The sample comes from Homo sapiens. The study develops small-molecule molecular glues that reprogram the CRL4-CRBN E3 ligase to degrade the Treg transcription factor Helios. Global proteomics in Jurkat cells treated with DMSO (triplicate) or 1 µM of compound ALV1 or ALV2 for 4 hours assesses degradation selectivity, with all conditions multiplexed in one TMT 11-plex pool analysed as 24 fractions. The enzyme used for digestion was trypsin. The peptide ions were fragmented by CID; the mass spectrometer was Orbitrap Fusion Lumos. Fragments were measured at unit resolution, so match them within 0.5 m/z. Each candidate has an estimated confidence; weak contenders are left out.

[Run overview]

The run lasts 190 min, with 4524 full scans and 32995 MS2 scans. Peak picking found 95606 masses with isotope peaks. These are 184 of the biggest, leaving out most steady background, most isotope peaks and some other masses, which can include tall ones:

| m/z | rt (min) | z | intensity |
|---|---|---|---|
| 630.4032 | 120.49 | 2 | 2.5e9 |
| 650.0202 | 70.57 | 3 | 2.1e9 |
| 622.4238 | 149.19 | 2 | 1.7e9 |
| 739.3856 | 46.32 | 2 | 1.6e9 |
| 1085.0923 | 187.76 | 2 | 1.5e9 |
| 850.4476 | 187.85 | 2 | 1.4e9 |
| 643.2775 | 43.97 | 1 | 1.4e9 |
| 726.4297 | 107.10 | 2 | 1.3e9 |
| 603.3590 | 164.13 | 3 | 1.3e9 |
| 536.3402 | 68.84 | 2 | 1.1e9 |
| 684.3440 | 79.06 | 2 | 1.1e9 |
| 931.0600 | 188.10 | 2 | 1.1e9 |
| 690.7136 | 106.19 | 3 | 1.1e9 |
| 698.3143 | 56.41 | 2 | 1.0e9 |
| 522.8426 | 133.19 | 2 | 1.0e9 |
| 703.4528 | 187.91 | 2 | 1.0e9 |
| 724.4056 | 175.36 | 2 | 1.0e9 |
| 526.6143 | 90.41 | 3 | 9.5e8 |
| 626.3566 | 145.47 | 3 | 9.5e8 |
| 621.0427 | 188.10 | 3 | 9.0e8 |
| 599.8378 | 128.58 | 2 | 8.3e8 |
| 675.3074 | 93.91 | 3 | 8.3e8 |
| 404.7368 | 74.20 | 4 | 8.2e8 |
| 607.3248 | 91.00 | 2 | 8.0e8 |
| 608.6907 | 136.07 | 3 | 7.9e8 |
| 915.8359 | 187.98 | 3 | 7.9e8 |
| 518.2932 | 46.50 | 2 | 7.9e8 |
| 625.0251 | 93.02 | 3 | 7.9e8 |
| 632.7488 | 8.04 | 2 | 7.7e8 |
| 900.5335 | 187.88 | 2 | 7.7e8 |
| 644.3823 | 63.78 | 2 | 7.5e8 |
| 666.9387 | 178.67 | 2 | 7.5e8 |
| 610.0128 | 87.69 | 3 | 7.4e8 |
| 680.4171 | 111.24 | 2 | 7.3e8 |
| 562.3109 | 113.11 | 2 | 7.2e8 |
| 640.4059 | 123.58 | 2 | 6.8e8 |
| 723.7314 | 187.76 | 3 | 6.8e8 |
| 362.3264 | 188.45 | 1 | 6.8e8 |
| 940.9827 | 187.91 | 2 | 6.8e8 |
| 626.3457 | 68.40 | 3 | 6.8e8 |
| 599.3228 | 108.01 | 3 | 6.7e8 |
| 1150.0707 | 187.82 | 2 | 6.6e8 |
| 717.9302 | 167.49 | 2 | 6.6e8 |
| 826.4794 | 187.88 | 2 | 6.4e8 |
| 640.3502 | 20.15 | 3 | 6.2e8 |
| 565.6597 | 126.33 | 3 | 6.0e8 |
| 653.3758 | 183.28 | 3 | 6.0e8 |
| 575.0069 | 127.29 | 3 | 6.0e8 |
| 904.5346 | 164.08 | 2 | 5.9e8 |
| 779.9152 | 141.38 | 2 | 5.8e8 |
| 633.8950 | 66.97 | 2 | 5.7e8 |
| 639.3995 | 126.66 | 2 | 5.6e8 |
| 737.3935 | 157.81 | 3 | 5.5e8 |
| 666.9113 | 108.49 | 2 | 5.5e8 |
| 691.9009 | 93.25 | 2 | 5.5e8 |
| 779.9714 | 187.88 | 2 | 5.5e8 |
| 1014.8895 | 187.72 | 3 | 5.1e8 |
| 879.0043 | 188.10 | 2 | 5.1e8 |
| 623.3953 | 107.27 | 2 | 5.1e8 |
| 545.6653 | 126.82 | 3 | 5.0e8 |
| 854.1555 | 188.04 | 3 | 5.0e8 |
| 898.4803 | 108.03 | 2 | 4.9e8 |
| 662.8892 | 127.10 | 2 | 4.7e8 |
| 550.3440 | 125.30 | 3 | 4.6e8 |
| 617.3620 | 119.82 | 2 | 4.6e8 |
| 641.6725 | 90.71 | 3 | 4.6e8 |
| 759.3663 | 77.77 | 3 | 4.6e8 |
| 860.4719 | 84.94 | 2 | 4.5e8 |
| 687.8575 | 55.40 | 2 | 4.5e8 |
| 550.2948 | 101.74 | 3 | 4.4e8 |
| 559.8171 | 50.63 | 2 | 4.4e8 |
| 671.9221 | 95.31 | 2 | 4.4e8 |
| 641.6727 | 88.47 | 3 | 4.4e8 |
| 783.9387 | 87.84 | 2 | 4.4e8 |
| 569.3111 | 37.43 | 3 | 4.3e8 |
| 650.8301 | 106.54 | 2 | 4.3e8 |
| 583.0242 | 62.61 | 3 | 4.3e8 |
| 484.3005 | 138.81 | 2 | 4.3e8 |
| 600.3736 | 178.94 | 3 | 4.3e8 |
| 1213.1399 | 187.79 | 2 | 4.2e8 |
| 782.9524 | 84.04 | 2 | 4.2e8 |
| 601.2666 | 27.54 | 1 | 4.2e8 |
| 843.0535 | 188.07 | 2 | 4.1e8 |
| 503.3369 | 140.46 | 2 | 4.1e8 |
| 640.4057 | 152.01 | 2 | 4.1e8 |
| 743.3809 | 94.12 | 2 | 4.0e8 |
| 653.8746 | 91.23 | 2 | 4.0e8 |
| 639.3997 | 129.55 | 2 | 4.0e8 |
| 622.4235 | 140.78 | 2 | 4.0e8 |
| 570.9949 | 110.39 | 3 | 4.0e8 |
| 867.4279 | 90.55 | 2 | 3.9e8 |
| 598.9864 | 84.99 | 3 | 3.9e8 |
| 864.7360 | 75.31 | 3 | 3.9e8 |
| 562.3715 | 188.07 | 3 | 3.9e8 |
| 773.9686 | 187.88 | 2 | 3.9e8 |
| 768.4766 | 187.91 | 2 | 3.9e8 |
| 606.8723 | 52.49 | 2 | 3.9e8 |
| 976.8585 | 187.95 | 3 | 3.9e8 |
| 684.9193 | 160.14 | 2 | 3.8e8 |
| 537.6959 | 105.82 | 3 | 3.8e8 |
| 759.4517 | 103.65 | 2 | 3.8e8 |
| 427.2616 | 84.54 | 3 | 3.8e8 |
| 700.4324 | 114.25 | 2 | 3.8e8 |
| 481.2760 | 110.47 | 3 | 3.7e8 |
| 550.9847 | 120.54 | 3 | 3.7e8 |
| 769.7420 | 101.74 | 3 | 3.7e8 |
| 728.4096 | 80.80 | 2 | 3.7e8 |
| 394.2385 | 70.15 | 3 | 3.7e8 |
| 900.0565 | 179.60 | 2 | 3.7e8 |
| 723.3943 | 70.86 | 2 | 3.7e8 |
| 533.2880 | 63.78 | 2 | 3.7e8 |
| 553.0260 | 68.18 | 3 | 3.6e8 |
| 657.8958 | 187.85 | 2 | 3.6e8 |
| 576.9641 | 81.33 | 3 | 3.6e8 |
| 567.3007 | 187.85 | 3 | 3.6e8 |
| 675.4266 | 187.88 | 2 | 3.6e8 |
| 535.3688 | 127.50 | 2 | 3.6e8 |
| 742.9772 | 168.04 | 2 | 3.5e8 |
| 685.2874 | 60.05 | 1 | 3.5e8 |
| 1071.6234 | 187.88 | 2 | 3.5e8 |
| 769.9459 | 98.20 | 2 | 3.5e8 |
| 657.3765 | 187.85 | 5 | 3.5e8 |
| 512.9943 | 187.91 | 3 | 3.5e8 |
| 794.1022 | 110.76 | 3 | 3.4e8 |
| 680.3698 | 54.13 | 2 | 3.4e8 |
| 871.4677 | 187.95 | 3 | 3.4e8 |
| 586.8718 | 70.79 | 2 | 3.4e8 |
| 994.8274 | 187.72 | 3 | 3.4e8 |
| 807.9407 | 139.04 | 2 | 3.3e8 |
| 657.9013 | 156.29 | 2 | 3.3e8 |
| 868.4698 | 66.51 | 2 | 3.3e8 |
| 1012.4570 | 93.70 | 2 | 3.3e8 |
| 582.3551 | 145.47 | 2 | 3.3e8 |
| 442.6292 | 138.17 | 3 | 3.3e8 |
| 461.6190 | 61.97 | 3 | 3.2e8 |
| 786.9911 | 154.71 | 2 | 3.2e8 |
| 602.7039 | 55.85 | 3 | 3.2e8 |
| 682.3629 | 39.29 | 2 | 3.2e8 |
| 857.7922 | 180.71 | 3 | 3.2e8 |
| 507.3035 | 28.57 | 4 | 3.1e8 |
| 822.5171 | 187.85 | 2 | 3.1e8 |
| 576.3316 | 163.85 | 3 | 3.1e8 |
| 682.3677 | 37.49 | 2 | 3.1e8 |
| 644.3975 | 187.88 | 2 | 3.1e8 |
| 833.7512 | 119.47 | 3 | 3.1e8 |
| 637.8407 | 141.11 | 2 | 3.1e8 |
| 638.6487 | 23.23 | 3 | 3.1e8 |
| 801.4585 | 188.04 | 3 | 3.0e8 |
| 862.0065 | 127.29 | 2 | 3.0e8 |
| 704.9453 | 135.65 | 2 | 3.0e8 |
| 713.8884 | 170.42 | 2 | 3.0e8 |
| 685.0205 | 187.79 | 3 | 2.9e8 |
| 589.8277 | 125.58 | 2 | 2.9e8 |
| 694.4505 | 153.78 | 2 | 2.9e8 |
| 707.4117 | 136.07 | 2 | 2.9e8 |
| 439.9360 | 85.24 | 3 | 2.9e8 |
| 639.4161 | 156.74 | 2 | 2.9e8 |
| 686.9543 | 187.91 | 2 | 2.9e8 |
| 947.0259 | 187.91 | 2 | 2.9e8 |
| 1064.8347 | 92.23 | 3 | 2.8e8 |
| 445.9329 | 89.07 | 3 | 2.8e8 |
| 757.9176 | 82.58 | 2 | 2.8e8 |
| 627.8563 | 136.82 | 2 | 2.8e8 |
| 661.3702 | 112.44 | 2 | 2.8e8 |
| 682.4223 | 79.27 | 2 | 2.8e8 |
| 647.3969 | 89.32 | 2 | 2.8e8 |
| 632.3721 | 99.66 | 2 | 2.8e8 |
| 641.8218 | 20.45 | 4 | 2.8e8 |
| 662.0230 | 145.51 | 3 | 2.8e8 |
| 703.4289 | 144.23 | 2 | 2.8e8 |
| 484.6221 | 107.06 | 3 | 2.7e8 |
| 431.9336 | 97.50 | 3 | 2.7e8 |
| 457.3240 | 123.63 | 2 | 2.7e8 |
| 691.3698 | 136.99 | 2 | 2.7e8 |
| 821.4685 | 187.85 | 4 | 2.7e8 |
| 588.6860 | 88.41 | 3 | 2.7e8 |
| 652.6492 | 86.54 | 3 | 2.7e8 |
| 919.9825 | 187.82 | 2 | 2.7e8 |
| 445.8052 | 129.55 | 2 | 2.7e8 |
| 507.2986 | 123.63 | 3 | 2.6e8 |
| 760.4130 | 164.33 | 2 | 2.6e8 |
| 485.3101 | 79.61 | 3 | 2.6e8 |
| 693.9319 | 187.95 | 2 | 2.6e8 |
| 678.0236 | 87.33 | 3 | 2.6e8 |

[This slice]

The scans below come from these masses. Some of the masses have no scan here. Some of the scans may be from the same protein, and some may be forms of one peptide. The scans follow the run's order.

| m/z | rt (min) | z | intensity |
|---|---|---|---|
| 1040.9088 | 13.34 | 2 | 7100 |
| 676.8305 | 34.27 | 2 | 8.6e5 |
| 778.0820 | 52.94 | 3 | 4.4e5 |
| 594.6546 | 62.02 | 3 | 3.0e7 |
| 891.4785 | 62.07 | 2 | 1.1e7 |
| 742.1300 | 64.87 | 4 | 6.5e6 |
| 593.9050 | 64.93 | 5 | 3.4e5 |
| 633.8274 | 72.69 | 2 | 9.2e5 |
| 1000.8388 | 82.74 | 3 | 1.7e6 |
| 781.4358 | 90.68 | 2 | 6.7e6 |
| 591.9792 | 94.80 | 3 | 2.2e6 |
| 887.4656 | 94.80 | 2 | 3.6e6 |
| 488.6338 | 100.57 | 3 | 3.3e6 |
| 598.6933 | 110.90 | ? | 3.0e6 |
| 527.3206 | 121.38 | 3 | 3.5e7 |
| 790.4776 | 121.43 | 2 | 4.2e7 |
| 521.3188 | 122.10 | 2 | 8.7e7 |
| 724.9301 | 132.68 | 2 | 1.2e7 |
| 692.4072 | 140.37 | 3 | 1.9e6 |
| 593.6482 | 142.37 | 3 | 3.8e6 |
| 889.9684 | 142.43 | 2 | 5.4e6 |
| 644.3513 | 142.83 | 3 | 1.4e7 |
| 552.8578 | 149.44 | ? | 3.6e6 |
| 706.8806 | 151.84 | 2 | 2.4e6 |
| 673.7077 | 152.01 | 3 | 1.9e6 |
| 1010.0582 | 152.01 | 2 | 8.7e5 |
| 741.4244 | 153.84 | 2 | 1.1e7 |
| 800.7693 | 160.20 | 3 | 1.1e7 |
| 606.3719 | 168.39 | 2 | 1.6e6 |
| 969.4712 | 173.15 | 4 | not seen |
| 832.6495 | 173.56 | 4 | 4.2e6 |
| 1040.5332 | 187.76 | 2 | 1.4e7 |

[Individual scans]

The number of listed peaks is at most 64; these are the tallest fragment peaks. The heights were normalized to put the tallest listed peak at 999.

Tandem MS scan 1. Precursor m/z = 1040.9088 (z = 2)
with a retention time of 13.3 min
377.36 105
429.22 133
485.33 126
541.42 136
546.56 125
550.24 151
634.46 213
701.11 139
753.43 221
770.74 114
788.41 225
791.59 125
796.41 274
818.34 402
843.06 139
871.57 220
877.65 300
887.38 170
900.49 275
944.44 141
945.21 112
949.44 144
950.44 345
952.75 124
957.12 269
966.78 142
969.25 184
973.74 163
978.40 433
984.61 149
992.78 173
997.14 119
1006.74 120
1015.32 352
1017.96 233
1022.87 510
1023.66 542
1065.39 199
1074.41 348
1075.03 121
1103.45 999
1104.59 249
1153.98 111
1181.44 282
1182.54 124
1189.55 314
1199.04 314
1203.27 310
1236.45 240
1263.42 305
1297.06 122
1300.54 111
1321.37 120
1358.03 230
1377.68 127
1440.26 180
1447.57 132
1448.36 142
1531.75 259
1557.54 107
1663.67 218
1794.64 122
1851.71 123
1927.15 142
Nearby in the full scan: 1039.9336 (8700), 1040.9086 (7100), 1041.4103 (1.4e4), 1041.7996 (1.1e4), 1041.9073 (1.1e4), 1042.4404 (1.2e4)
Peak identities: {"1103.45": "y9", "1263.42": "y10 +C(cam)", "550.24": "b2 +(tmt)-C(cam)C(cam)", "818.34": "b5 +PGN", "978.40": "b6 +C(cam)", "1447.57": "b10", "1557.54": "b11-H2O", "950.44": "a6", "1104.59": "y9 isotope"}
Best candidate: (tmt)-C(cam)C(cam)PGNC(cam)PPC(cam)DQNC(cam)GR, probable
From: NF-X1-type zinc finger protein NFXL1 (NFXL1, Q6ZNB6)

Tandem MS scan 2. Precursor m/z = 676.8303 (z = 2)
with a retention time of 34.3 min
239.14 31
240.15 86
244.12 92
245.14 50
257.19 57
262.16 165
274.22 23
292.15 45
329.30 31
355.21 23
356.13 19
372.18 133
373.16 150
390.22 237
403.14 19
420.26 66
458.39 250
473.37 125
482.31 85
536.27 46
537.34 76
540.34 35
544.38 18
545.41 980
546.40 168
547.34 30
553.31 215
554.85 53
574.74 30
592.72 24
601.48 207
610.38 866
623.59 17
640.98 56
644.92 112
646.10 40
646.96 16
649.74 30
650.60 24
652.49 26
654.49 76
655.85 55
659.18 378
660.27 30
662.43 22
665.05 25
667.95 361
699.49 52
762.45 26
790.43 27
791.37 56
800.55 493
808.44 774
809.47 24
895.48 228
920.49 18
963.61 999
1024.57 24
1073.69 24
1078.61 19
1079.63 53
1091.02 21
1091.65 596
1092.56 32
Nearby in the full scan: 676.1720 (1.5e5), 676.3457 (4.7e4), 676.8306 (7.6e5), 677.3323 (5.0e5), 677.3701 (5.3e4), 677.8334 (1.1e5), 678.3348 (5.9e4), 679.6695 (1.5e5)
Peak identities: {"262.16": "y2 +QD", "390.22": "y3 +Q", "553.31": "y4 +Y", "654.49": "y5 +T", "808.44": "y7 +PG", "895.48": "y8 +S", "1024.57": "y9 +E", "329.30": "b1 +(tmt)-V", "458.39": "b2 +E", "545.41": "b3 +S", "699.49": "b5 +PG", "800.55": "b6 +T", "963.61": "b7 +Y", "1091.65": "b8 +Q", "244.12": "y2-H2O", "372.18": "y3-H2O", "373.16": "y3-NH3", "536.27": "y4-NH3", "790.43": "y7-H2O", "791.37": "y7-NH3", "1073.69": "b8-H2O", "667.95": "parent-H2O++", "546.40": "b3 isotope", "809.47": "y7 isotope", "1092.56": "b8 isotope"}
Best candidate: (tmt)-VESPGTYQQD, confident
From: AH receptor-interacting protein (AIP, O00170)

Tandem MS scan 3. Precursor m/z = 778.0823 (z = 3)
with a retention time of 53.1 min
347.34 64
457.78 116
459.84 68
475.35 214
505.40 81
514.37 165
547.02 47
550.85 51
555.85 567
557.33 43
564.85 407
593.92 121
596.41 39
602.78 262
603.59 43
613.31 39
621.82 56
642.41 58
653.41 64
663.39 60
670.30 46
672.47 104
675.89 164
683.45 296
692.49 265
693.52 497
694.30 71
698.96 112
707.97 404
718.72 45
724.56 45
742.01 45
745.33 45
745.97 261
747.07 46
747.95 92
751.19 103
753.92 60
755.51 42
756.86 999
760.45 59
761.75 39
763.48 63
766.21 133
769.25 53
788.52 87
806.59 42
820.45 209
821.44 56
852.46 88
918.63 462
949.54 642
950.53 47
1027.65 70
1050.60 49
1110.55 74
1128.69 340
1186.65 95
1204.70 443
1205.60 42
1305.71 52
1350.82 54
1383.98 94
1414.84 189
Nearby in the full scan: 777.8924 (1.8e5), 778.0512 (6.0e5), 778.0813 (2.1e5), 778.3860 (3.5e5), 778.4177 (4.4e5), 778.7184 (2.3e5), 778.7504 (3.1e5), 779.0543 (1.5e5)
Peak identities: {"596.41": "y6", "693.52": "y7 +P", "347.34": "y7++", "918.63": "y9 +PQ", "459.84": "y9++", "718.72": "y14++", "672.47": "b10++", "1414.84": "b11 +A", "707.97": "b11++", "756.86": "b12++ +P", "820.45": "b13++ +Q", "698.96": "b11-H2O++"}
Best candidate: (tmt)-RPM(ox)LGPSEETAPQPPPAGVR, probable
From: Capping protein-inhibiting regulator of actin dynamics (CRACD, Q6ZU35)

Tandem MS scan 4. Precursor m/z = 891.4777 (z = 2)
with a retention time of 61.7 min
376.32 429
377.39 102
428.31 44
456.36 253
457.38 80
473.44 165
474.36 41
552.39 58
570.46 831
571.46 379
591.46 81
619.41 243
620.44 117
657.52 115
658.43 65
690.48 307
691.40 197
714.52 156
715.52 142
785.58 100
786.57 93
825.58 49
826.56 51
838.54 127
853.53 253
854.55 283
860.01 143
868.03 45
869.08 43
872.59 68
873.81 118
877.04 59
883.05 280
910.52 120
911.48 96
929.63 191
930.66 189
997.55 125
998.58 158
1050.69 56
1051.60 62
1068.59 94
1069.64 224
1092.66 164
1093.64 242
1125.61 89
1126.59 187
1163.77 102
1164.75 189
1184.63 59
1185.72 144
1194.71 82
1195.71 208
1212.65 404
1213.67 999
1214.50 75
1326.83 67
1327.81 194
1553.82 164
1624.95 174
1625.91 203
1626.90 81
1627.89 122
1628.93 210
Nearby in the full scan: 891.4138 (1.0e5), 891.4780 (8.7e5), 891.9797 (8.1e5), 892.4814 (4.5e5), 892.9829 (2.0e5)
Peak identities: {"376.32": "y1 +K(tmt)", "473.44": "y2 +P", "570.46": "y3 +P", "657.52": "y4 +S", "714.52": "y5 +G", "785.58": "y6 +A", "872.59": "y7 +S", "929.63": "y8 +G", "1092.66": "y9 +Y", "1163.77": "y10 +A", "1326.83": "y11 +Y", "456.36": "b2 +(tmt)-PE", "619.41": "b3 +Y", "690.48": "b4 +A", "853.53": "b5 +Y", "910.52": "b6 +G", "997.55": "b7 +S", "1068.59": "b8 +A", "1125.61": "b9 +G", "1212.65": "b10 +S", "552.39": "y3-H2O", "854.55": "y7-H2O", "1050.69": "b8-H2O", "1051.60": "b8-NH3", "1194.71": "b10-H2O", "428.31": "a2", "591.46": "a3", "825.58": "a5", "1184.63": "a10", "377.39": "y1 isotope", "457.38": "b2 isotope", "474.36": "y2 isotope", "571.46": "y3 isotope", "620.44": "b3 isotope", "658.43": "y4 isotope"}
Best candidate: (tmt)-PEYAYGSAGSPPK(tmt), confident
From: Peptidyl-prolyl cis-trans isomerase FKBP4 (FKBP4, Q02790)

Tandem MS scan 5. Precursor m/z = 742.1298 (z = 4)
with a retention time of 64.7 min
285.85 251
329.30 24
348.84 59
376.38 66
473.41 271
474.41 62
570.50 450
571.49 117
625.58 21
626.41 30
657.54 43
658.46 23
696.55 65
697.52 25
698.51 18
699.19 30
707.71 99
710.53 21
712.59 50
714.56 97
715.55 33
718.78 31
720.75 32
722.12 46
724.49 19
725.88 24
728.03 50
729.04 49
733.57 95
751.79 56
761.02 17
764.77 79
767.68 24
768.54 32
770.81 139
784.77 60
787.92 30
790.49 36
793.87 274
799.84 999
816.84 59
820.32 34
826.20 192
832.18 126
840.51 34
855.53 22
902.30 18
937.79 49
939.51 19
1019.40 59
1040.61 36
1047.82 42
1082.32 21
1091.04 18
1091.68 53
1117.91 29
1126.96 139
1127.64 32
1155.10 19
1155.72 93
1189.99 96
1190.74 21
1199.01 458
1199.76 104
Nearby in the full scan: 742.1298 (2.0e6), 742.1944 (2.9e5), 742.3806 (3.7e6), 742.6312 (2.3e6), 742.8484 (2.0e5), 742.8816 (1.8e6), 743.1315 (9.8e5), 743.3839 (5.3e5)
Compared with scan 4, the neutral mass is about 1183.55 Da heavier. The peaks in common include scan 4's y1, y2, y3, y4 and y5.
Peak identities: {"376.38": "y1 +K(tmt)", "473.41": "y2 +P", "570.50": "y3 +P", "285.85": "y3++", "657.54": "y4 +S", "329.30": "y4++", "714.56": "y5 +G", "707.71": "b10++", "1047.82": "b16++", "1126.96": "b18++ +SA", "770.81": "b19+++ +G", "1199.01": "b20++ +S", "799.84": "b20+++", "832.18": "b21+++ +P", "696.55": "y5-H2O", "1189.99": "b20-H2O++ or b20-NH3++", "474.41": "y2 isotope", "571.49": "y3 isotope", "658.46": "y4 isotope", "715.55": "y5 isotope"}
Best candidate: VGEVC(cam)HITC(cam)K(tmt)PEYAYGSAGSPPK(tmt), confident
From: Peptidyl-prolyl cis-trans isomerase FKBP4 (FKBP4, Q02790)

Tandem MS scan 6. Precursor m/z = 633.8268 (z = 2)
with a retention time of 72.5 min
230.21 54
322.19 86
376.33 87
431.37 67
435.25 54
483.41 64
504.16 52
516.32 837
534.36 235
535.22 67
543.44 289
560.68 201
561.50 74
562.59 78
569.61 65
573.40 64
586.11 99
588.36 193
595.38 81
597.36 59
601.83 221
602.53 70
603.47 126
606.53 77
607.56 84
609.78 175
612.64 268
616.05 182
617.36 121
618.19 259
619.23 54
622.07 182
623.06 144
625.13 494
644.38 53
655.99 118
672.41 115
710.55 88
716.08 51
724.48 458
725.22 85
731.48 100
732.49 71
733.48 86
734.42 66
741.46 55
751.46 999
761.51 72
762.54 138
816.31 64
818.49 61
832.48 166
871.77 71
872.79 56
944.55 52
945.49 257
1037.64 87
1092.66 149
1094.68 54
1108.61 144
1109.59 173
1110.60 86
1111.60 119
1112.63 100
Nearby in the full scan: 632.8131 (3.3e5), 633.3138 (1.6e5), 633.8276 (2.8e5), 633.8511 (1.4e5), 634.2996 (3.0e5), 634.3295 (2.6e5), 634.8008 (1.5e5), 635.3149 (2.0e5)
Peak identities: {"322.19": "y2 +FR", "435.25": "y3 +L", "595.38": "y4 +C(cam)", "751.46": "y6 +GV", "376.33": "y6++", "516.32": "b3 +(tmt)-GND", "573.40": "b4 +G", "672.41": "b5 +V", "832.48": "b6 +C(cam)", "945.49": "b7 +L", "1092.66": "b8 +F", "733.48": "y6-H2O", "644.38": "a5", "625.13": "parent-H2O++"}
Best candidate: (tmt)-GNDGVC(cam)LFR, confident
From: Isoform 2 of Cyclin-dependent kinase 11B (CDK11B, P21127-3)

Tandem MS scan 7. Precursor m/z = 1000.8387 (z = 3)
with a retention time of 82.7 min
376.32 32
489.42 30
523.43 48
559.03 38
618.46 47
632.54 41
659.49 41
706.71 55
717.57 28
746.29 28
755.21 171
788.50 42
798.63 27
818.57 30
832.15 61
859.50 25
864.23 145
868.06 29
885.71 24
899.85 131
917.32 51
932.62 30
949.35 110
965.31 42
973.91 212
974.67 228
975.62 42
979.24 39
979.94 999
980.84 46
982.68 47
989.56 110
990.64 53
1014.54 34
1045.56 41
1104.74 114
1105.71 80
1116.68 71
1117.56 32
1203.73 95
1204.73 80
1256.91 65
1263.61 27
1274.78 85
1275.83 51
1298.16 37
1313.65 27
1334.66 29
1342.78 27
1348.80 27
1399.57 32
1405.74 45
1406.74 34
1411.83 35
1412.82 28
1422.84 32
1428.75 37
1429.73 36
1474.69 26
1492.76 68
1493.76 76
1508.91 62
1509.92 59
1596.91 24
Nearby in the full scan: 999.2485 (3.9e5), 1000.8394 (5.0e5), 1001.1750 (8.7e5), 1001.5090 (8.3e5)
Peak identities: {"376.32": "y1 +K(tmt)", "489.42": "y2 +L", "618.46": "y3 +E", "717.57": "y4 +V", "818.57": "y5 +T", "932.62": "y6 +N", "989.56": "y7 +G", "1104.74": "y8 +D", "1203.73": "y9 +V", "1274.78": "y10 +A", "1411.83": "y11 +H", "1508.91": "y12 +P", "755.21": "y12++", "798.63": "y13++ +S", "1342.78": "y24++", "659.49": "b4", "788.50": "b5 +E", "859.50": "b6 +A", "974.67": "b7 +D", "1045.56": "b8 +A", "1116.68": "b9 +A", "1263.61": "b10 +M(ox)", "1334.66": "b11 +A", "1405.74": "b12 +A", "1492.76": "b13 +S", "864.23": "b15++ +PH", "899.85": "b16++ +A", "949.35": "b17++ +V", "975.62": "b7 isotope", "990.64": "y7 isotope", "1105.71": "y8 isotope", "1117.56": "b9 isotope", "1204.73": "y9 isotope", "1275.83": "y10 isotope", "1406.74": "b12 isotope", "1412.82": "y11 isotope", "1493.76": "b13 isotope", "1509.92": "y12 isotope"}
Best candidate: (tmt)-SNVEEADAAM(ox)AASPHAVDGNTVELK(tmt), confident
From: Heterogeneous nuclear ribonucleoprotein A0 (HNRNPA0, Q13151)

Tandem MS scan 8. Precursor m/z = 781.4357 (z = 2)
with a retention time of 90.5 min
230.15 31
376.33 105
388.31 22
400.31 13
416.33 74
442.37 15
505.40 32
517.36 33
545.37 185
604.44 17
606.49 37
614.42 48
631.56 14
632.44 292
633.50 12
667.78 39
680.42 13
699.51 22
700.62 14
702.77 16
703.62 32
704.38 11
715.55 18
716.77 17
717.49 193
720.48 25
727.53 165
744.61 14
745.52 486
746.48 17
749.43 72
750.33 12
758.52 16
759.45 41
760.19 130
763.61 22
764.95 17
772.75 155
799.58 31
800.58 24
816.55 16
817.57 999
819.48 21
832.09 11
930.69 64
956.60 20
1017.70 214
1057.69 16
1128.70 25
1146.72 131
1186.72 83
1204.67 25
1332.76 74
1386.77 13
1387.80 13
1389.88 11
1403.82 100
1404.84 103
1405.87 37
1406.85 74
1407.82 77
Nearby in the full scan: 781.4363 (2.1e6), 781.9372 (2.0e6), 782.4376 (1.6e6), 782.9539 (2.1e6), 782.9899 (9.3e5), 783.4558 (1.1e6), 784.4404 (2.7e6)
Peak identities: {"376.33": "y1 +K(tmt)", "505.40": "y2 +E", "606.49": "y3 +T", "720.48": "y4 +N", "817.57": "y5 +P", "930.69": "y6 +I", "1017.70": "y7 +S", "1146.72": "y8 +E", "416.33": "b1 +(tmt)-W", "545.37": "b2 +E", "632.44": "b3 +S", "745.52": "b4 +I", "956.60": "b6 +PN", "1057.69": "b7 +T", "1186.72": "b8 +E", "703.62": "y4-NH3", "799.58": "y5-H2O", "1128.70": "y8-H2O", "614.42": "b3-H2O", "727.53": "b4-H2O", "388.31": "a1", "517.36": "a2", "604.44": "a3", "717.49": "a4", "772.75": "parent-H2O++", "633.50": "b3 isotope", "746.48": "b4 isotope"}
Best candidate: (tmt)-WESIPNTEK(tmt), confident
From: Zinc finger protein 655 (ZNF655, Q8N720)

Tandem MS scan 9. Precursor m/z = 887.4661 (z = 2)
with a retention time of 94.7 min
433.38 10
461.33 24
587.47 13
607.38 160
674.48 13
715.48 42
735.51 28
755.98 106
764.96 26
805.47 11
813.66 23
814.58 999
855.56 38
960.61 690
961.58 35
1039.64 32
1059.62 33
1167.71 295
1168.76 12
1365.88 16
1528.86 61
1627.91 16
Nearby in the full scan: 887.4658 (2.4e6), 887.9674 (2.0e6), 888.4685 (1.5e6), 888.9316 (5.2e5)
Peak identities: {"607.38": "y5", "735.51": "y6 +Q", "960.61": "y8 +PQ", "1059.62": "y9 +V", "587.47": "b3 +(tmt)-DIE", "715.48": "b4 +Q", "814.58": "b5 +V", "1039.64": "b7 +PQ", "1167.71": "b8 +Q", "1365.88": "b10 +PT", "1528.86": "b11 +Y", "1627.91": "b12 +V", "961.58": "y8 isotope", "1168.76": "b8 isotope"}
Best candidate: (tmt)-DIEQVPQQPTYVQ, confident
From: Growth factor receptor-bound protein 2 (GRB2, P62993)

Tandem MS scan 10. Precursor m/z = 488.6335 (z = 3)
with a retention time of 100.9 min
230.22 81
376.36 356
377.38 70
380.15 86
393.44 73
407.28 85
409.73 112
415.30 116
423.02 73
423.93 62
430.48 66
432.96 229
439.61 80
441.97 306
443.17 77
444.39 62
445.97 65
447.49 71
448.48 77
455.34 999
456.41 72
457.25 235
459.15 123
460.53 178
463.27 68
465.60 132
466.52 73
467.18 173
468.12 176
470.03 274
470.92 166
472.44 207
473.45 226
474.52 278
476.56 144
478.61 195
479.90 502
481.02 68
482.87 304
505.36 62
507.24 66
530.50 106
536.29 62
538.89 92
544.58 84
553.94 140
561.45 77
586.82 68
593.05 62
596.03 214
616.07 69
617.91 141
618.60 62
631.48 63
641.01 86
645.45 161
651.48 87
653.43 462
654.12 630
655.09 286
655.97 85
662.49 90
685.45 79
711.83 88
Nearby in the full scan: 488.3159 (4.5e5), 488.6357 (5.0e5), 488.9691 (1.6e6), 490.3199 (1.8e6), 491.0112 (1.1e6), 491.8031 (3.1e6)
Peak identities: no assignments
Best candidate: none found

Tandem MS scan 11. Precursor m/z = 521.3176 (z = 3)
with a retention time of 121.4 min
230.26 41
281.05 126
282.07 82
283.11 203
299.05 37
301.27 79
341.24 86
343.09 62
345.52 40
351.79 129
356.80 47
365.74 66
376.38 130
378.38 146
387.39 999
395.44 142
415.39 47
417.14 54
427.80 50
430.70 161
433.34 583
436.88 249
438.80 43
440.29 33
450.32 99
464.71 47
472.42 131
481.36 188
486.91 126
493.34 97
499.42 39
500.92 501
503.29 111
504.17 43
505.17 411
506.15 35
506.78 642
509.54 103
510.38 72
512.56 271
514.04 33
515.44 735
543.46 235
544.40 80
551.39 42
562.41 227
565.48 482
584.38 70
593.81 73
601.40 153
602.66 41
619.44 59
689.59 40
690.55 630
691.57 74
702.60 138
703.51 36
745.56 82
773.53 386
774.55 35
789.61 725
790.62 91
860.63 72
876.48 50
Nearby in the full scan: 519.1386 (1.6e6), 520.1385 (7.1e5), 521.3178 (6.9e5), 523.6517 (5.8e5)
Peak identities: {"376.38": "y1 +K(tmt)", "433.34": "y2 +G", "562.41": "y3 +E", "619.44": "y4 +G", "702.60": "y5 +T(-h2o)", "351.79": "y5++", "773.53": "y6 +A", "387.39": "y6++", "436.88": "y7++ +V", "543.46": "b3 +(tmt)-TVI", "690.55": "b4 +F", "789.61": "b5 +V", "395.44": "b5++", "860.63": "b6 +A", "472.42": "b7++ +T(-h2o)", "500.92": "b8++ +G", "565.48": "b9++ +E", "415.39": "y2-H2O", "601.40": "y4-H2O", "378.38": "y6-H2O++", "691.57": "b4 isotope", "703.51": "y5 isotope", "774.55": "y6 isotope", "790.62": "b5 isotope"}
Best candidate: (tmt)-TVIFVAT(-h2o)GEGK(tmt), likely; or (tmt)-TVIFVATGE(-h2o)GK(tmt), unlikely
From: 6-phosphogluconolactonase (PGLS, O95336), if the peptide is right

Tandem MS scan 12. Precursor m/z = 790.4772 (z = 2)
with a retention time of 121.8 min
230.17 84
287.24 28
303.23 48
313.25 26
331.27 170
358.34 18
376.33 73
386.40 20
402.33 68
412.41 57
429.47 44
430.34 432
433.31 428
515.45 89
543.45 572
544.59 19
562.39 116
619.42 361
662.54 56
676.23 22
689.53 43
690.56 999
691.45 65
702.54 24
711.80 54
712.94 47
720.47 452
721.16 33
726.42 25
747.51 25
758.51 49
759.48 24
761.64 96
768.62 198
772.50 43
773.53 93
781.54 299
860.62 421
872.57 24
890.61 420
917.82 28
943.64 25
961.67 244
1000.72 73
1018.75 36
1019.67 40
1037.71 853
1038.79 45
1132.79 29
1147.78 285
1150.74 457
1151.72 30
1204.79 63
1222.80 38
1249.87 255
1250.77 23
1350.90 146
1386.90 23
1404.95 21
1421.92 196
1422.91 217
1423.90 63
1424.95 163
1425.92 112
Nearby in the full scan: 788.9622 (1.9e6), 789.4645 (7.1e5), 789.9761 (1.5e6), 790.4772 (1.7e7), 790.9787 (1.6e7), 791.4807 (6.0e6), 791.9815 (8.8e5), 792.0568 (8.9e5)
Peak identities: {"376.33": "y1 +K(tmt)", "433.31": "y2 +G", "562.39": "y3 +E", "619.42": "y4 +G", "720.47": "y5 +T", "890.61": "y7 +VA", "1037.71": "y8 +F", "1150.74": "y9 +I", "1249.87": "y10 +V", "331.27": "b1 +(tmt)-T", "430.34": "b2 +V", "543.45": "b3 +I", "690.56": "b4 +F", "860.62": "b6 +VA", "961.67": "b7 +T", "1018.75": "b8 +G", "1147.78": "b9 +E", "1204.79": "b10 +G", "358.34": "y1-H2O", "702.54": "y5-H2O", "773.53": "y6-H2O", "872.57": "y7-H2O", "1019.67": "y8-H2O", "1132.79": "y9-H2O", "412.41": "b2-H2O", "943.64": "b7-H2O", "1000.72": "b8-H2O", "303.23": "a1", "402.33": "a2", "515.45": "a3", "662.54": "a4", "761.64": "a5", "781.54": "parent-H2O++", "544.59": "b3 isotope", "691.45": "b4 isotope", "1038.79": "y8 isotope", "1151.72": "y9 isotope", "1250.77": "y10 isotope"}
Best candidate: (tmt)-TVIFVATGEGK(tmt), confident
From: 6-phosphogluconolactonase (PGLS, O95336)

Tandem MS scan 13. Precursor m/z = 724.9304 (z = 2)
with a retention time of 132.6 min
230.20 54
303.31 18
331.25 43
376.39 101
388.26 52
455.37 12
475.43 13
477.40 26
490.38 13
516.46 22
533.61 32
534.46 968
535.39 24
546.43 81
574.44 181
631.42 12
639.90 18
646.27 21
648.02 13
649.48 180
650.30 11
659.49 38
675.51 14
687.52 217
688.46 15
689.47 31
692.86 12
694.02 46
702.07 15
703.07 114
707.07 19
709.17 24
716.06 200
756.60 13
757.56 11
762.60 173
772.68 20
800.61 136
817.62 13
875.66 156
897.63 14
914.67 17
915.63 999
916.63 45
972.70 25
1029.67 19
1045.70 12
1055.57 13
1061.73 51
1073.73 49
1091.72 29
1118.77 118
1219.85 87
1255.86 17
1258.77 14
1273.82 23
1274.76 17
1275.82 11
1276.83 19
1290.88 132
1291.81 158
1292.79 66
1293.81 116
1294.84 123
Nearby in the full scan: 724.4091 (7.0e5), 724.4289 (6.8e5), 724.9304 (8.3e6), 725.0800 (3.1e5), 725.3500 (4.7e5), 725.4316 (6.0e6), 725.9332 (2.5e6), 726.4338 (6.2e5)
Peak identities: {"376.39": "y1 +K(tmt)", "477.40": "y2 +T", "534.46": "y3 +G", "649.48": "y4 +D", "762.60": "y5 +L", "875.66": "y6 +L", "1061.73": "y7 +W", "1118.77": "y8 +G", "331.25": "b1 +(tmt)-T", "388.26": "b2 +G", "574.44": "b3 +W", "687.52": "b4 +L", "800.61": "b5 +L", "915.63": "b6 +D", "972.70": "b7 +G", "1073.73": "b8 +T", "516.46": "y3-H2O", "546.43": "a3", "659.49": "a4", "772.68": "a5", "716.06": "parent-H2O++", "535.39": "y3 isotope", "650.30": "y4 isotope", "688.46": "b4 isotope", "916.63": "b6 isotope"}
Best candidate: (tmt)-TGWLLDGTK(tmt), confident
From: Peptidyl-prolyl cis-trans isomerase FKBP4 (FKBP4, Q02790)

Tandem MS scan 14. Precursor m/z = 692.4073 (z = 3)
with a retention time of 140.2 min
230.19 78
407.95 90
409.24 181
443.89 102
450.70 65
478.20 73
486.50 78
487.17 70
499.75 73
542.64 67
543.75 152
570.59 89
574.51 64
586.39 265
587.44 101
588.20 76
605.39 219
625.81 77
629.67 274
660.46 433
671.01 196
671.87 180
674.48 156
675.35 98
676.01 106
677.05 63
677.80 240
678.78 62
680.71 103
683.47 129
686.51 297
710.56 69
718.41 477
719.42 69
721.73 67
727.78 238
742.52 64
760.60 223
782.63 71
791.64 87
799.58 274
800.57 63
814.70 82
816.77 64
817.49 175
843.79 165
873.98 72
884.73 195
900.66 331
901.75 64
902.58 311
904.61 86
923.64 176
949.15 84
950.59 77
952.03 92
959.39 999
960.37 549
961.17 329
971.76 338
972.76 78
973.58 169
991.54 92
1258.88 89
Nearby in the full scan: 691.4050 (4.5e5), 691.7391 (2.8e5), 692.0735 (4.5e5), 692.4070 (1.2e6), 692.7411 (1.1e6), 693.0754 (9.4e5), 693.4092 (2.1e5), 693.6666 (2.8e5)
Peak identities: {"742.52": "y4", "799.58": "y5 +G", "900.66": "y6 +T", "971.76": "y7 +A", "486.50": "y7++", "586.39": "y9++ +SL", "1258.88": "y10 +S", "843.79": "y15++", "605.39": "b4", "718.41": "b5 +L", "817.49": "b6 +V", "904.61": "b7 +S", "991.54": "b8 +S", "902.58": "b14++", "782.63": "y5-NH3", "973.58": "b8-H2O", "543.75": "y14+++ or b9-H2O++", "686.51": "parent-H2O+++", "719.42": "b5 isotope", "800.57": "y5 isotope", "901.75": "y6 isotope", "972.76": "y7 isotope"}
Best candidate: (tmt)-C(cam)GSALVSSLATGLK(tmt)PR, confident
From: CWF19-like protein 1 (CWF19L1, Q69YN2)

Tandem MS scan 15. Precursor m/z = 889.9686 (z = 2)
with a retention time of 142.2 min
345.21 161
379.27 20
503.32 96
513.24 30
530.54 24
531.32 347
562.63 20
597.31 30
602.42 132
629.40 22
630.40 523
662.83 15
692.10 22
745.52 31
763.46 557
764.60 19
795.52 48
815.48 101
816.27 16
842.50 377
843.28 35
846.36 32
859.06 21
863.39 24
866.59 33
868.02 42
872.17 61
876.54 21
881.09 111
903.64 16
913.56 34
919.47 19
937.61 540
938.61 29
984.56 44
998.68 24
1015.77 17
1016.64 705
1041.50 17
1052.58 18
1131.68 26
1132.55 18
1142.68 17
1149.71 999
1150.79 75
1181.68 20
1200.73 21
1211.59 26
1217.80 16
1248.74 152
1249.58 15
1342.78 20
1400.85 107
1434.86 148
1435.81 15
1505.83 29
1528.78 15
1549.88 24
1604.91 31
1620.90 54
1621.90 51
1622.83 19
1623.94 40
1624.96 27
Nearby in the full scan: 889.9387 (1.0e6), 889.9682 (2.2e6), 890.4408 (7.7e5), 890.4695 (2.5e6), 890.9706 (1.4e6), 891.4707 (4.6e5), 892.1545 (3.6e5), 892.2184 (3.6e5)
Peak identities: {"795.52": "y7", "866.59": "y8 +A", "937.61": "y9 +A", "1149.71": "y11 +PD", "1248.74": "y12 +V", "1434.86": "y13 +W", "345.21": "b1 +(tmt)-D", "531.32": "b2 +W", "630.40": "b3 +V", "842.50": "b5 +PD", "913.56": "b6 +A", "984.56": "b7 +A", "1142.68": "b9 +GT", "1342.78": "b11 +SL", "1505.83": "b12 +Y", "1604.91": "b13 +V", "1131.68": "y11-H2O", "513.24": "b2-H2O", "1211.59": "b10-H2O", "503.32": "a2", "602.42": "a3", "881.09": "parent-H2O++", "938.61": "y9 isotope", "1150.79": "y11 isotope", "1249.58": "y12 isotope", "1435.81": "y13 isotope"}
Best candidate: (tmt)-DWVPDAAGTSLYVR, confident
From: Branched-chain-amino-acid aminotransferase, mitochondrial (BCAT2, O15382)

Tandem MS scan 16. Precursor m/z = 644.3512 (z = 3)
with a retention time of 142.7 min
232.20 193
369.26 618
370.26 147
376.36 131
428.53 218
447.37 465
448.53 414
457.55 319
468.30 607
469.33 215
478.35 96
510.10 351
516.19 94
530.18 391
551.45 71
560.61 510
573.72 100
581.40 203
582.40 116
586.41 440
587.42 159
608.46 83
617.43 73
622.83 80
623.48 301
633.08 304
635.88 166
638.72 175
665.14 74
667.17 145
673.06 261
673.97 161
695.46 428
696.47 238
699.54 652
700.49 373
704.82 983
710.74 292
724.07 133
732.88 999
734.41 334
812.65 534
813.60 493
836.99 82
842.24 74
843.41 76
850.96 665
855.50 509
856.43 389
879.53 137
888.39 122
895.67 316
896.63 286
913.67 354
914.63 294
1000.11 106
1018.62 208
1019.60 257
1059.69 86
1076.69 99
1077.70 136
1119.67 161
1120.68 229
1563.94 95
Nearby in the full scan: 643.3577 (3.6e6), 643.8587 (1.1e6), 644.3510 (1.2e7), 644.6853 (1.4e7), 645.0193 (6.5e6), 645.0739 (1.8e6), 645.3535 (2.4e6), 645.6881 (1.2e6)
Peak identities: {"232.20": "y2 +GR", "369.26": "y3 +H", "468.30": "y4 +V", "581.40": "y5 +L", "695.46": "y6 +N", "855.50": "y7 +C(cam)", "428.53": "y7++", "1018.62": "y8 +Y", "510.10": "y8++", "1119.67": "y9 +T", "560.61": "y9++", "586.41": "b3 +(tmt)-QID", "699.54": "b4 +L", "812.65": "b5 +L", "913.67": "b6 +T", "1076.69": "b7 +Y", "732.88": "b10++ +C(cam)NL", "551.45": "y9-H2O++", "665.14": "y11-NH3++", "1059.69": "b7-NH3", "667.17": "b9-H2O++", "842.24": "b12-NH3++", "638.72": "parent-H2O+++", "370.26": "y3 isotope", "469.33": "y4 isotope", "587.42": "b3 isotope", "696.47": "y6 isotope", "700.49": "b4 isotope"}
Best candidate: (tmt)-QIDLLTYC(cam)NLVHGR, confident
From: CD226 antigen (CD226, Q15762)

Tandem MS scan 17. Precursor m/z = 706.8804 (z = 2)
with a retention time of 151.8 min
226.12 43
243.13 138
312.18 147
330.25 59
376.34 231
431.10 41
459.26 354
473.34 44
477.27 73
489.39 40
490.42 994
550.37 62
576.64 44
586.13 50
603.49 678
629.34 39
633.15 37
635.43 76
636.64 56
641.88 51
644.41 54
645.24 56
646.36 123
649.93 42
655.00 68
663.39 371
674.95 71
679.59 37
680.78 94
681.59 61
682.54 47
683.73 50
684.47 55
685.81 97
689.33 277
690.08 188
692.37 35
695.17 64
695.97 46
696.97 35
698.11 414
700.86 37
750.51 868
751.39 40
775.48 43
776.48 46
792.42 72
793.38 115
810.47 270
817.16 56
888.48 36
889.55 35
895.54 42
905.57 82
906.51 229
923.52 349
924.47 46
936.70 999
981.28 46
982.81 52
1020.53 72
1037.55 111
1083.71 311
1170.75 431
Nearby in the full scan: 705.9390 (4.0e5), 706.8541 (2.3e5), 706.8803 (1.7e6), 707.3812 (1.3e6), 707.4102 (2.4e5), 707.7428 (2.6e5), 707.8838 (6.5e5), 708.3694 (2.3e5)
Peak identities: {"376.34": "y1 +K(tmt)", "490.42": "y2 +N", "603.49": "y3 +I", "750.51": "y4 +F", "936.70": "y5 +W", "1083.71": "y6 +F", "1170.75": "y7 +S", "649.93": "y8++ +Q", "243.13": "b2 +NQ", "330.25": "b3 +S", "477.27": "b4 +F", "663.39": "b5 +W", "810.47": "b6 +F", "923.52": "b7 +I", "1037.55": "b8 +N", "473.34": "y2-NH3", "226.12": "b2-NH3", "312.18": "b3-H2O", "459.26": "b4-H2O", "646.36": "b5-NH3", "792.42": "b6-H2O", "793.38": "b6-NH3", "905.57": "b7-H2O", "906.51": "b7-NH3", "1020.53": "b8-NH3", "895.54": "a7", "698.11": "parent-H2O++", "751.39": "y4 isotope", "924.47": "b7 isotope"}
Best candidate: NQSFWFINK(tmt), confident
From: Structural maintenance of chromosomes protein 5 (SMC5, Q8IY18)

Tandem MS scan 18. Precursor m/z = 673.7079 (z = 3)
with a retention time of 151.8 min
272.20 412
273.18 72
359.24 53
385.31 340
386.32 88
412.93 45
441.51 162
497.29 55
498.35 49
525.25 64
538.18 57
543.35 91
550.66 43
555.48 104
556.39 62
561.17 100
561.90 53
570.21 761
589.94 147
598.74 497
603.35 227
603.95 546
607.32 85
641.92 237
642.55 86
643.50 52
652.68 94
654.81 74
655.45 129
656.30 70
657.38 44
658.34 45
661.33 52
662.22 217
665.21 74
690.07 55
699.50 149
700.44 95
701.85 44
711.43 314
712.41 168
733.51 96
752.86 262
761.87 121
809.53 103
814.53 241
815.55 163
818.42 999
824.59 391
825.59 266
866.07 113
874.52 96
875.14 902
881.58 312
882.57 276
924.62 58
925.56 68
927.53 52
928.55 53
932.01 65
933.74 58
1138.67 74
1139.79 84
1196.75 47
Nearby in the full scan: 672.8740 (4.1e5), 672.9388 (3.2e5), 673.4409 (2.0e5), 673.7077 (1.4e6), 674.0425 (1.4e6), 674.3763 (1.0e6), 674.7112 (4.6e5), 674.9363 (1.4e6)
Peak identities: {"272.20": "y2 +PR", "385.31": "y3 +L", "555.48": "y5 +GL", "642.55": "y6 +S", "699.50": "y7 +G", "814.53": "y8 +D", "927.53": "y9 +L", "1138.67": "y11 +PN", "570.21": "y11++", "598.74": "y12++ +G", "359.24": "b1 +(tmt)-E", "543.35": "b3 +PS", "711.43": "b5 +PA", "824.59": "b6 +L", "881.58": "b7 +G", "441.51": "b7++", "603.35": "b10++ +PNL", "761.87": "b14++", "818.42": "b15++ +L", "874.52": "b16++ +L", "525.25": "b3-H2O", "386.32": "y3 isotope", "712.41": "b5 isotope", "815.55": "y8 isotope", "825.59": "b6 isotope"}
Best candidate: (tmt)-EPSPALGPNLDGSGLLPR, confident
From: E3 ubiquitin-protein ligase TRIM56 (TRIM56, Q9BRZ2)

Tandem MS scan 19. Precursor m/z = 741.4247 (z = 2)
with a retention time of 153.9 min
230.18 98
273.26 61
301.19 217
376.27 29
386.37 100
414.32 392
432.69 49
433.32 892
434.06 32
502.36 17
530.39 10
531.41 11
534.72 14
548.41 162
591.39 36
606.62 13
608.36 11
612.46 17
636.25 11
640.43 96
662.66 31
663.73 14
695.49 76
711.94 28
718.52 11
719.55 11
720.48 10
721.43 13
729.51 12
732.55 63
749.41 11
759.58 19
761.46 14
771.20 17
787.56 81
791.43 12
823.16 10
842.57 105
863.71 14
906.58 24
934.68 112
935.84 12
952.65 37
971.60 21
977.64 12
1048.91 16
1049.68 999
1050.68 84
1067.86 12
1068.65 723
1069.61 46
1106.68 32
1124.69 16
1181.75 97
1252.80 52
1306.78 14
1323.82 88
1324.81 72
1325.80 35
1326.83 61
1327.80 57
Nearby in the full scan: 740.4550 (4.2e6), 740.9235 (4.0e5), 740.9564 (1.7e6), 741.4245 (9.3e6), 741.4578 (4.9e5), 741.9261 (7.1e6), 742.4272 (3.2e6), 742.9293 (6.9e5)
Peak identities: no assignments
Best candidate: no reliable match

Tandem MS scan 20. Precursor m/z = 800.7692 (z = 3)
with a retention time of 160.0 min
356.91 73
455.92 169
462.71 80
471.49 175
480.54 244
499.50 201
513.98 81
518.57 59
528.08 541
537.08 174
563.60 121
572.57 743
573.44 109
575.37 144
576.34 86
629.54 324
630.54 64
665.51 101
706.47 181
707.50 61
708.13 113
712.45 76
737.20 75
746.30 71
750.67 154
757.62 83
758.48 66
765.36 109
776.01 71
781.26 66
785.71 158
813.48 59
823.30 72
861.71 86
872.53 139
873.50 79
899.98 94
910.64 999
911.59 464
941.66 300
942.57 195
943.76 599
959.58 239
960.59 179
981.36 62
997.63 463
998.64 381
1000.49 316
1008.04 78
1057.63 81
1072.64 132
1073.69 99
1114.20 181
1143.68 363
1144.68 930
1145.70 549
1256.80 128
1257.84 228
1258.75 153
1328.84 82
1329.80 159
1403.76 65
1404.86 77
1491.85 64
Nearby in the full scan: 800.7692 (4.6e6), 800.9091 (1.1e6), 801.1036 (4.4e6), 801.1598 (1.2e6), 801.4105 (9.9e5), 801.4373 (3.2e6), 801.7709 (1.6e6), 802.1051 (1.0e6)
Peak identities: {"518.57": "y4", "575.37": "y5 +G", "712.45": "y6 +H", "356.91": "y6++", "813.48": "y7 +T", "910.64": "y8 +P", "455.92": "y8++", "997.63": "y9 +S", "499.50": "y9++", "1144.68": "y10 +F", "1257.84": "y11 +I", "1328.84": "y12 +A", "765.36": "y14++ +SI", "757.62": "b5", "872.53": "b6 +D", "959.58": "b7 +S", "480.54": "b7++", "1072.64": "b8 +I", "537.08": "b8++", "1143.68": "b9 +A", "1256.80": "b10 +I", "1403.76": "b11 +F", "737.20": "b12-H2O++", "785.71": "b13-H2O++", "572.57": "b9++ or y10++", "629.54": "y11++ or b4", "941.66": "b7-H2O or y17-H2O++", "873.50": "b6 isotope", "911.59": "y8 isotope", "960.59": "b7 isotope", "1073.69": "b8 isotope", "1145.70": "y10 isotope", "1258.75": "y11 isotope"}
Best candidate: (tmt)-IGTQQDSIAIFSPTHGMVIR, confident
From: CD226 antigen (CD226, Q15762)

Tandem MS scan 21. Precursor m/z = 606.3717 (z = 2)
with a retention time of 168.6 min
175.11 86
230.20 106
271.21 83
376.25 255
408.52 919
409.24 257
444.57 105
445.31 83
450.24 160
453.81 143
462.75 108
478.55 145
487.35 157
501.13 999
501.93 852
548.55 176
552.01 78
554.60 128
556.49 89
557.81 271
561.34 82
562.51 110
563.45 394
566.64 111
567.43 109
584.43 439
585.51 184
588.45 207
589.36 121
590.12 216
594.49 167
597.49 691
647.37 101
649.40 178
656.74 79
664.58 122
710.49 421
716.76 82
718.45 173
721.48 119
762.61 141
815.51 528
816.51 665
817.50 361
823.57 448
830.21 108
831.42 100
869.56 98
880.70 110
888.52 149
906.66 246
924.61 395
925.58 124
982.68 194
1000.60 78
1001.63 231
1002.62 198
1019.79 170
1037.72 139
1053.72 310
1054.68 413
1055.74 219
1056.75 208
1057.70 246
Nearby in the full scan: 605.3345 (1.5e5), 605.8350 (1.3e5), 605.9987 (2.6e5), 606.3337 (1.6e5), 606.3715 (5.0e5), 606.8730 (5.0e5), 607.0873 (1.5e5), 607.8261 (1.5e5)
Peak identities: {"175.11": "y1 +R", "649.40": "y5", "762.61": "y6 +I", "925.58": "y7 +Y", "450.24": "b2 +(tmt)-GY", "563.45": "b3 +I", "710.49": "b4 +F", "823.57": "b5 +L", "924.61": "b6 +T", "1037.72": "b7 +L", "271.21": "y2-NH3", "906.66": "b6-H2O", "597.49": "parent-H2O++"}
Best candidate: (tmt)-GYIFLTLR, confident
From: E3 ubiquitin-protein ligase TRIM56 (TRIM56, Q9BRZ2)

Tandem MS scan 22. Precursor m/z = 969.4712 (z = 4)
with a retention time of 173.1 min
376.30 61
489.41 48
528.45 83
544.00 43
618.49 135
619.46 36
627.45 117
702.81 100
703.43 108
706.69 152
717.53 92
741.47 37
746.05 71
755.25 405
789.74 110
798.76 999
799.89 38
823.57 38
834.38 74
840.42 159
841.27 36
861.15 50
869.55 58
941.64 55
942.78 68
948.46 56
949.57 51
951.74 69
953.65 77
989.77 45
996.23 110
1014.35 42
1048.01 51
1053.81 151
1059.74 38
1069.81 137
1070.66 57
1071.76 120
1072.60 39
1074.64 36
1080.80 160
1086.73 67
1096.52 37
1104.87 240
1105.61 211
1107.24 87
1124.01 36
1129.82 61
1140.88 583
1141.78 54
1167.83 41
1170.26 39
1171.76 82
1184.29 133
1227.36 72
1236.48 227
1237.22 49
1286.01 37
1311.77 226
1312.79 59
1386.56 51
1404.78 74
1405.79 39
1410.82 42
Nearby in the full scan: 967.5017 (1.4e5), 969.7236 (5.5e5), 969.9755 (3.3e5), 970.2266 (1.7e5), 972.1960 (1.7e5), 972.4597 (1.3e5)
Compared with scan 7, the neutral mass is about 874.36 Da heavier. Shared peaks include that scan's y1, y2, y3, y4, y7, y12++ and y13++.
Peak identities: {"376.30": "y1 +K(tmt)", "489.41": "y2 +L", "618.49": "y3 +E", "717.53": "y4 +V", "989.77": "y7 +GNT", "706.69": "y11++", "755.25": "y12++ +P", "798.76": "y13++ +S", "869.55": "y15++ +AA", "1014.35": "y18++ +AAM(ox)", "1071.76": "y19++ +D", "1107.24": "y20++ +A", "1171.76": "y21++ +E", "1236.48": "y22++ +E", "1286.01": "y23++ +V", "741.47": "b4", "840.42": "b5 +V", "941.64": "b6 +T", "1404.78": "b10", "996.23": "b16++", "1069.81": "b17++ +M(ox)", "1140.88": "b19++ +AA", "1184.29": "b20++ +S", "1104.87": "y8 or b18++", "619.46": "y3 isotope", "841.27": "b5 isotope", "1405.79": "b10 isotope"}
Best candidate: (tmt)-C(cam)FGFVTYSNVEEADAAM(ox)AASPHAVDGNTVELK(tmt), confident
From: Heterogeneous nuclear ribonucleoprotein A0 (HNRNPA0, Q13151)

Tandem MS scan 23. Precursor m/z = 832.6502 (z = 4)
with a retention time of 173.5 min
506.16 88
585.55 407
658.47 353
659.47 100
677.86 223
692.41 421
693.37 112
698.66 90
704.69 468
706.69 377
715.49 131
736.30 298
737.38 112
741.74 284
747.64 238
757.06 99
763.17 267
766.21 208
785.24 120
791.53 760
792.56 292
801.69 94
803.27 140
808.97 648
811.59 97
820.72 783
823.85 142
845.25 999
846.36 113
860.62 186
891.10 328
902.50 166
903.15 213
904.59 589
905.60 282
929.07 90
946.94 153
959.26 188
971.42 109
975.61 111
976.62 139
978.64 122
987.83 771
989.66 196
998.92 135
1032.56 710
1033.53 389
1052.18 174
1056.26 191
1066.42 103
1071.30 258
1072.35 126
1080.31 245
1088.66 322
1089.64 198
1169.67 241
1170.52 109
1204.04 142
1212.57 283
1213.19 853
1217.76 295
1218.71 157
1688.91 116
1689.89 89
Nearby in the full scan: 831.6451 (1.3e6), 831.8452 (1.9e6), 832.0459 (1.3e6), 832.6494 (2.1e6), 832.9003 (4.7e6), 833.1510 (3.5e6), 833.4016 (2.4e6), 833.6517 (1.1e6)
Peak identities: no assignments
Best candidate: no confident match

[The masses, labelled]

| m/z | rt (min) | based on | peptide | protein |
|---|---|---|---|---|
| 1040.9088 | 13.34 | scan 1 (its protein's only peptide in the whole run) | (tmt)-C(cam)C(cam)PGNC(cam)PPC(cam)DQNC(cam)GR | NFXL1 (rests on one peptide) |
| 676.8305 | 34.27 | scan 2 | (tmt)-VESPGTYQQD | AIP |
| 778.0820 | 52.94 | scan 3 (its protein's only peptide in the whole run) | (tmt)-RPM(ox)LGPSEETAPQPPPAGVR | CRACD (rests on one peptide) |
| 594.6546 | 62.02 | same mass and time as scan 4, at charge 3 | (tmt)-PEYAYGSAGSPPK(tmt) | FKBP4 |
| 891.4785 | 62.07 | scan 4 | (tmt)-PEYAYGSAGSPPK(tmt) | FKBP4 |
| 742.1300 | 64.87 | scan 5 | VGEVC(cam)HITC(cam)K(tmt)PEYAYGSAGSPPK(tmt) | FKBP4 |
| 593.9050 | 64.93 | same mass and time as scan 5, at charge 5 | VGEVC(cam)HITC(cam)K(tmt)PEYAYGSAGSPPK(tmt) | FKBP4 |
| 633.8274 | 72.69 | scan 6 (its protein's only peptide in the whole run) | (tmt)-GNDGVC(cam)LFR | CDK11B (rests on one peptide) |
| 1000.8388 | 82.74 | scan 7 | (tmt)-SNVEEADAAM(ox)AASPHAVDGNTVELK(tmt) | HNRNPA0 |
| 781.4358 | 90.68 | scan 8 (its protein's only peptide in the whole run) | (tmt)-WESIPNTEK(tmt) | ZNF655 (rests on one peptide) |
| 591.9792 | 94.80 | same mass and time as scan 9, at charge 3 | (tmt)-DIEQVPQQPTYVQ | GRB2 |
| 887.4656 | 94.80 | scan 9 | (tmt)-DIEQVPQQPTYVQ | GRB2 |
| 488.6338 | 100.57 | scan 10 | not assigned | - |
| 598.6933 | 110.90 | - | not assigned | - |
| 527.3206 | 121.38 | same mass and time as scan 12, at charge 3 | (tmt)-TVIFVATGEGK(tmt) | PGLS |
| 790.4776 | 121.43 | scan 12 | (tmt)-TVIFVATGEGK(tmt) | PGLS |
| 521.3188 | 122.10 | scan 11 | (tmt)-TVIFVAT(-h2o)GEGK(tmt) (uncertain) | PGLS, if the peptide is right |
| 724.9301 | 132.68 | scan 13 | (tmt)-TGWLLDGTK(tmt) | FKBP4 |
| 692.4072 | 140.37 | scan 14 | (tmt)-C(cam)GSALVSSLATGLK(tmt)PR | CWF19L1 |
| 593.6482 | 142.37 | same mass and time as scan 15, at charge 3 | (tmt)-DWVPDAAGTSLYVR | BCAT2 |
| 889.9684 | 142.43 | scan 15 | (tmt)-DWVPDAAGTSLYVR | BCAT2 |
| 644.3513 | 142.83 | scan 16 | (tmt)-QIDLLTYC(cam)NLVHGR | CD226 |
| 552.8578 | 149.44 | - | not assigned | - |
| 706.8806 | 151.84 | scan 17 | NQSFWFINK(tmt) | SMC5 |
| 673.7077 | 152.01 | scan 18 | (tmt)-EPSPALGPNLDGSGLLPR | TRIM56 |
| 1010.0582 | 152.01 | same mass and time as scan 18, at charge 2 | (tmt)-EPSPALGPNLDGSGLLPR | TRIM56 |
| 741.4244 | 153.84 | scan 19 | not assigned | - |
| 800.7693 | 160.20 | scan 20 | (tmt)-IGTQQDSIAIFSPTHGMVIR | CD226 |
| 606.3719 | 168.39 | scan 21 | (tmt)-GYIFLTLR | TRIM56 |
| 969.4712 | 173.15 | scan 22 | (tmt)-C(cam)FGFVTYSNVEEADAAM(ox)AASPHAVDGNTVELK(tmt) | HNRNPA0 |
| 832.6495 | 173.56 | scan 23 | not assigned | - |
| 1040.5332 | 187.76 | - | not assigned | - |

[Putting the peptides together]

- Scans 4, 5 and 13: 3 peptides of Peptidyl-prolyl cis-trans isomerase FKBP4 (FKBP4, Q02790). These scans cover residues 58-66 and 99-121 of its 459 residues.
- Scans 7 and 22: 2 peptides of Heterogeneous nuclear ribonucleoprotein A0 (HNRNPA0, Q13151). These scans cover residues 49-80 of its 305 residues.
- Scans 16 and 20: 2 peptides of CD226 antigen (CD226, Q15762). These scans cover residues 53-72 and 172-185 of its 336 residues.
- Scans 18 and 21: 2 peptides of E3 ubiquitin-protein ligase TRIM56 (TRIM56, Q9BRZ2). These scans cover residues 473-490 and 690-697 of its 755 residues.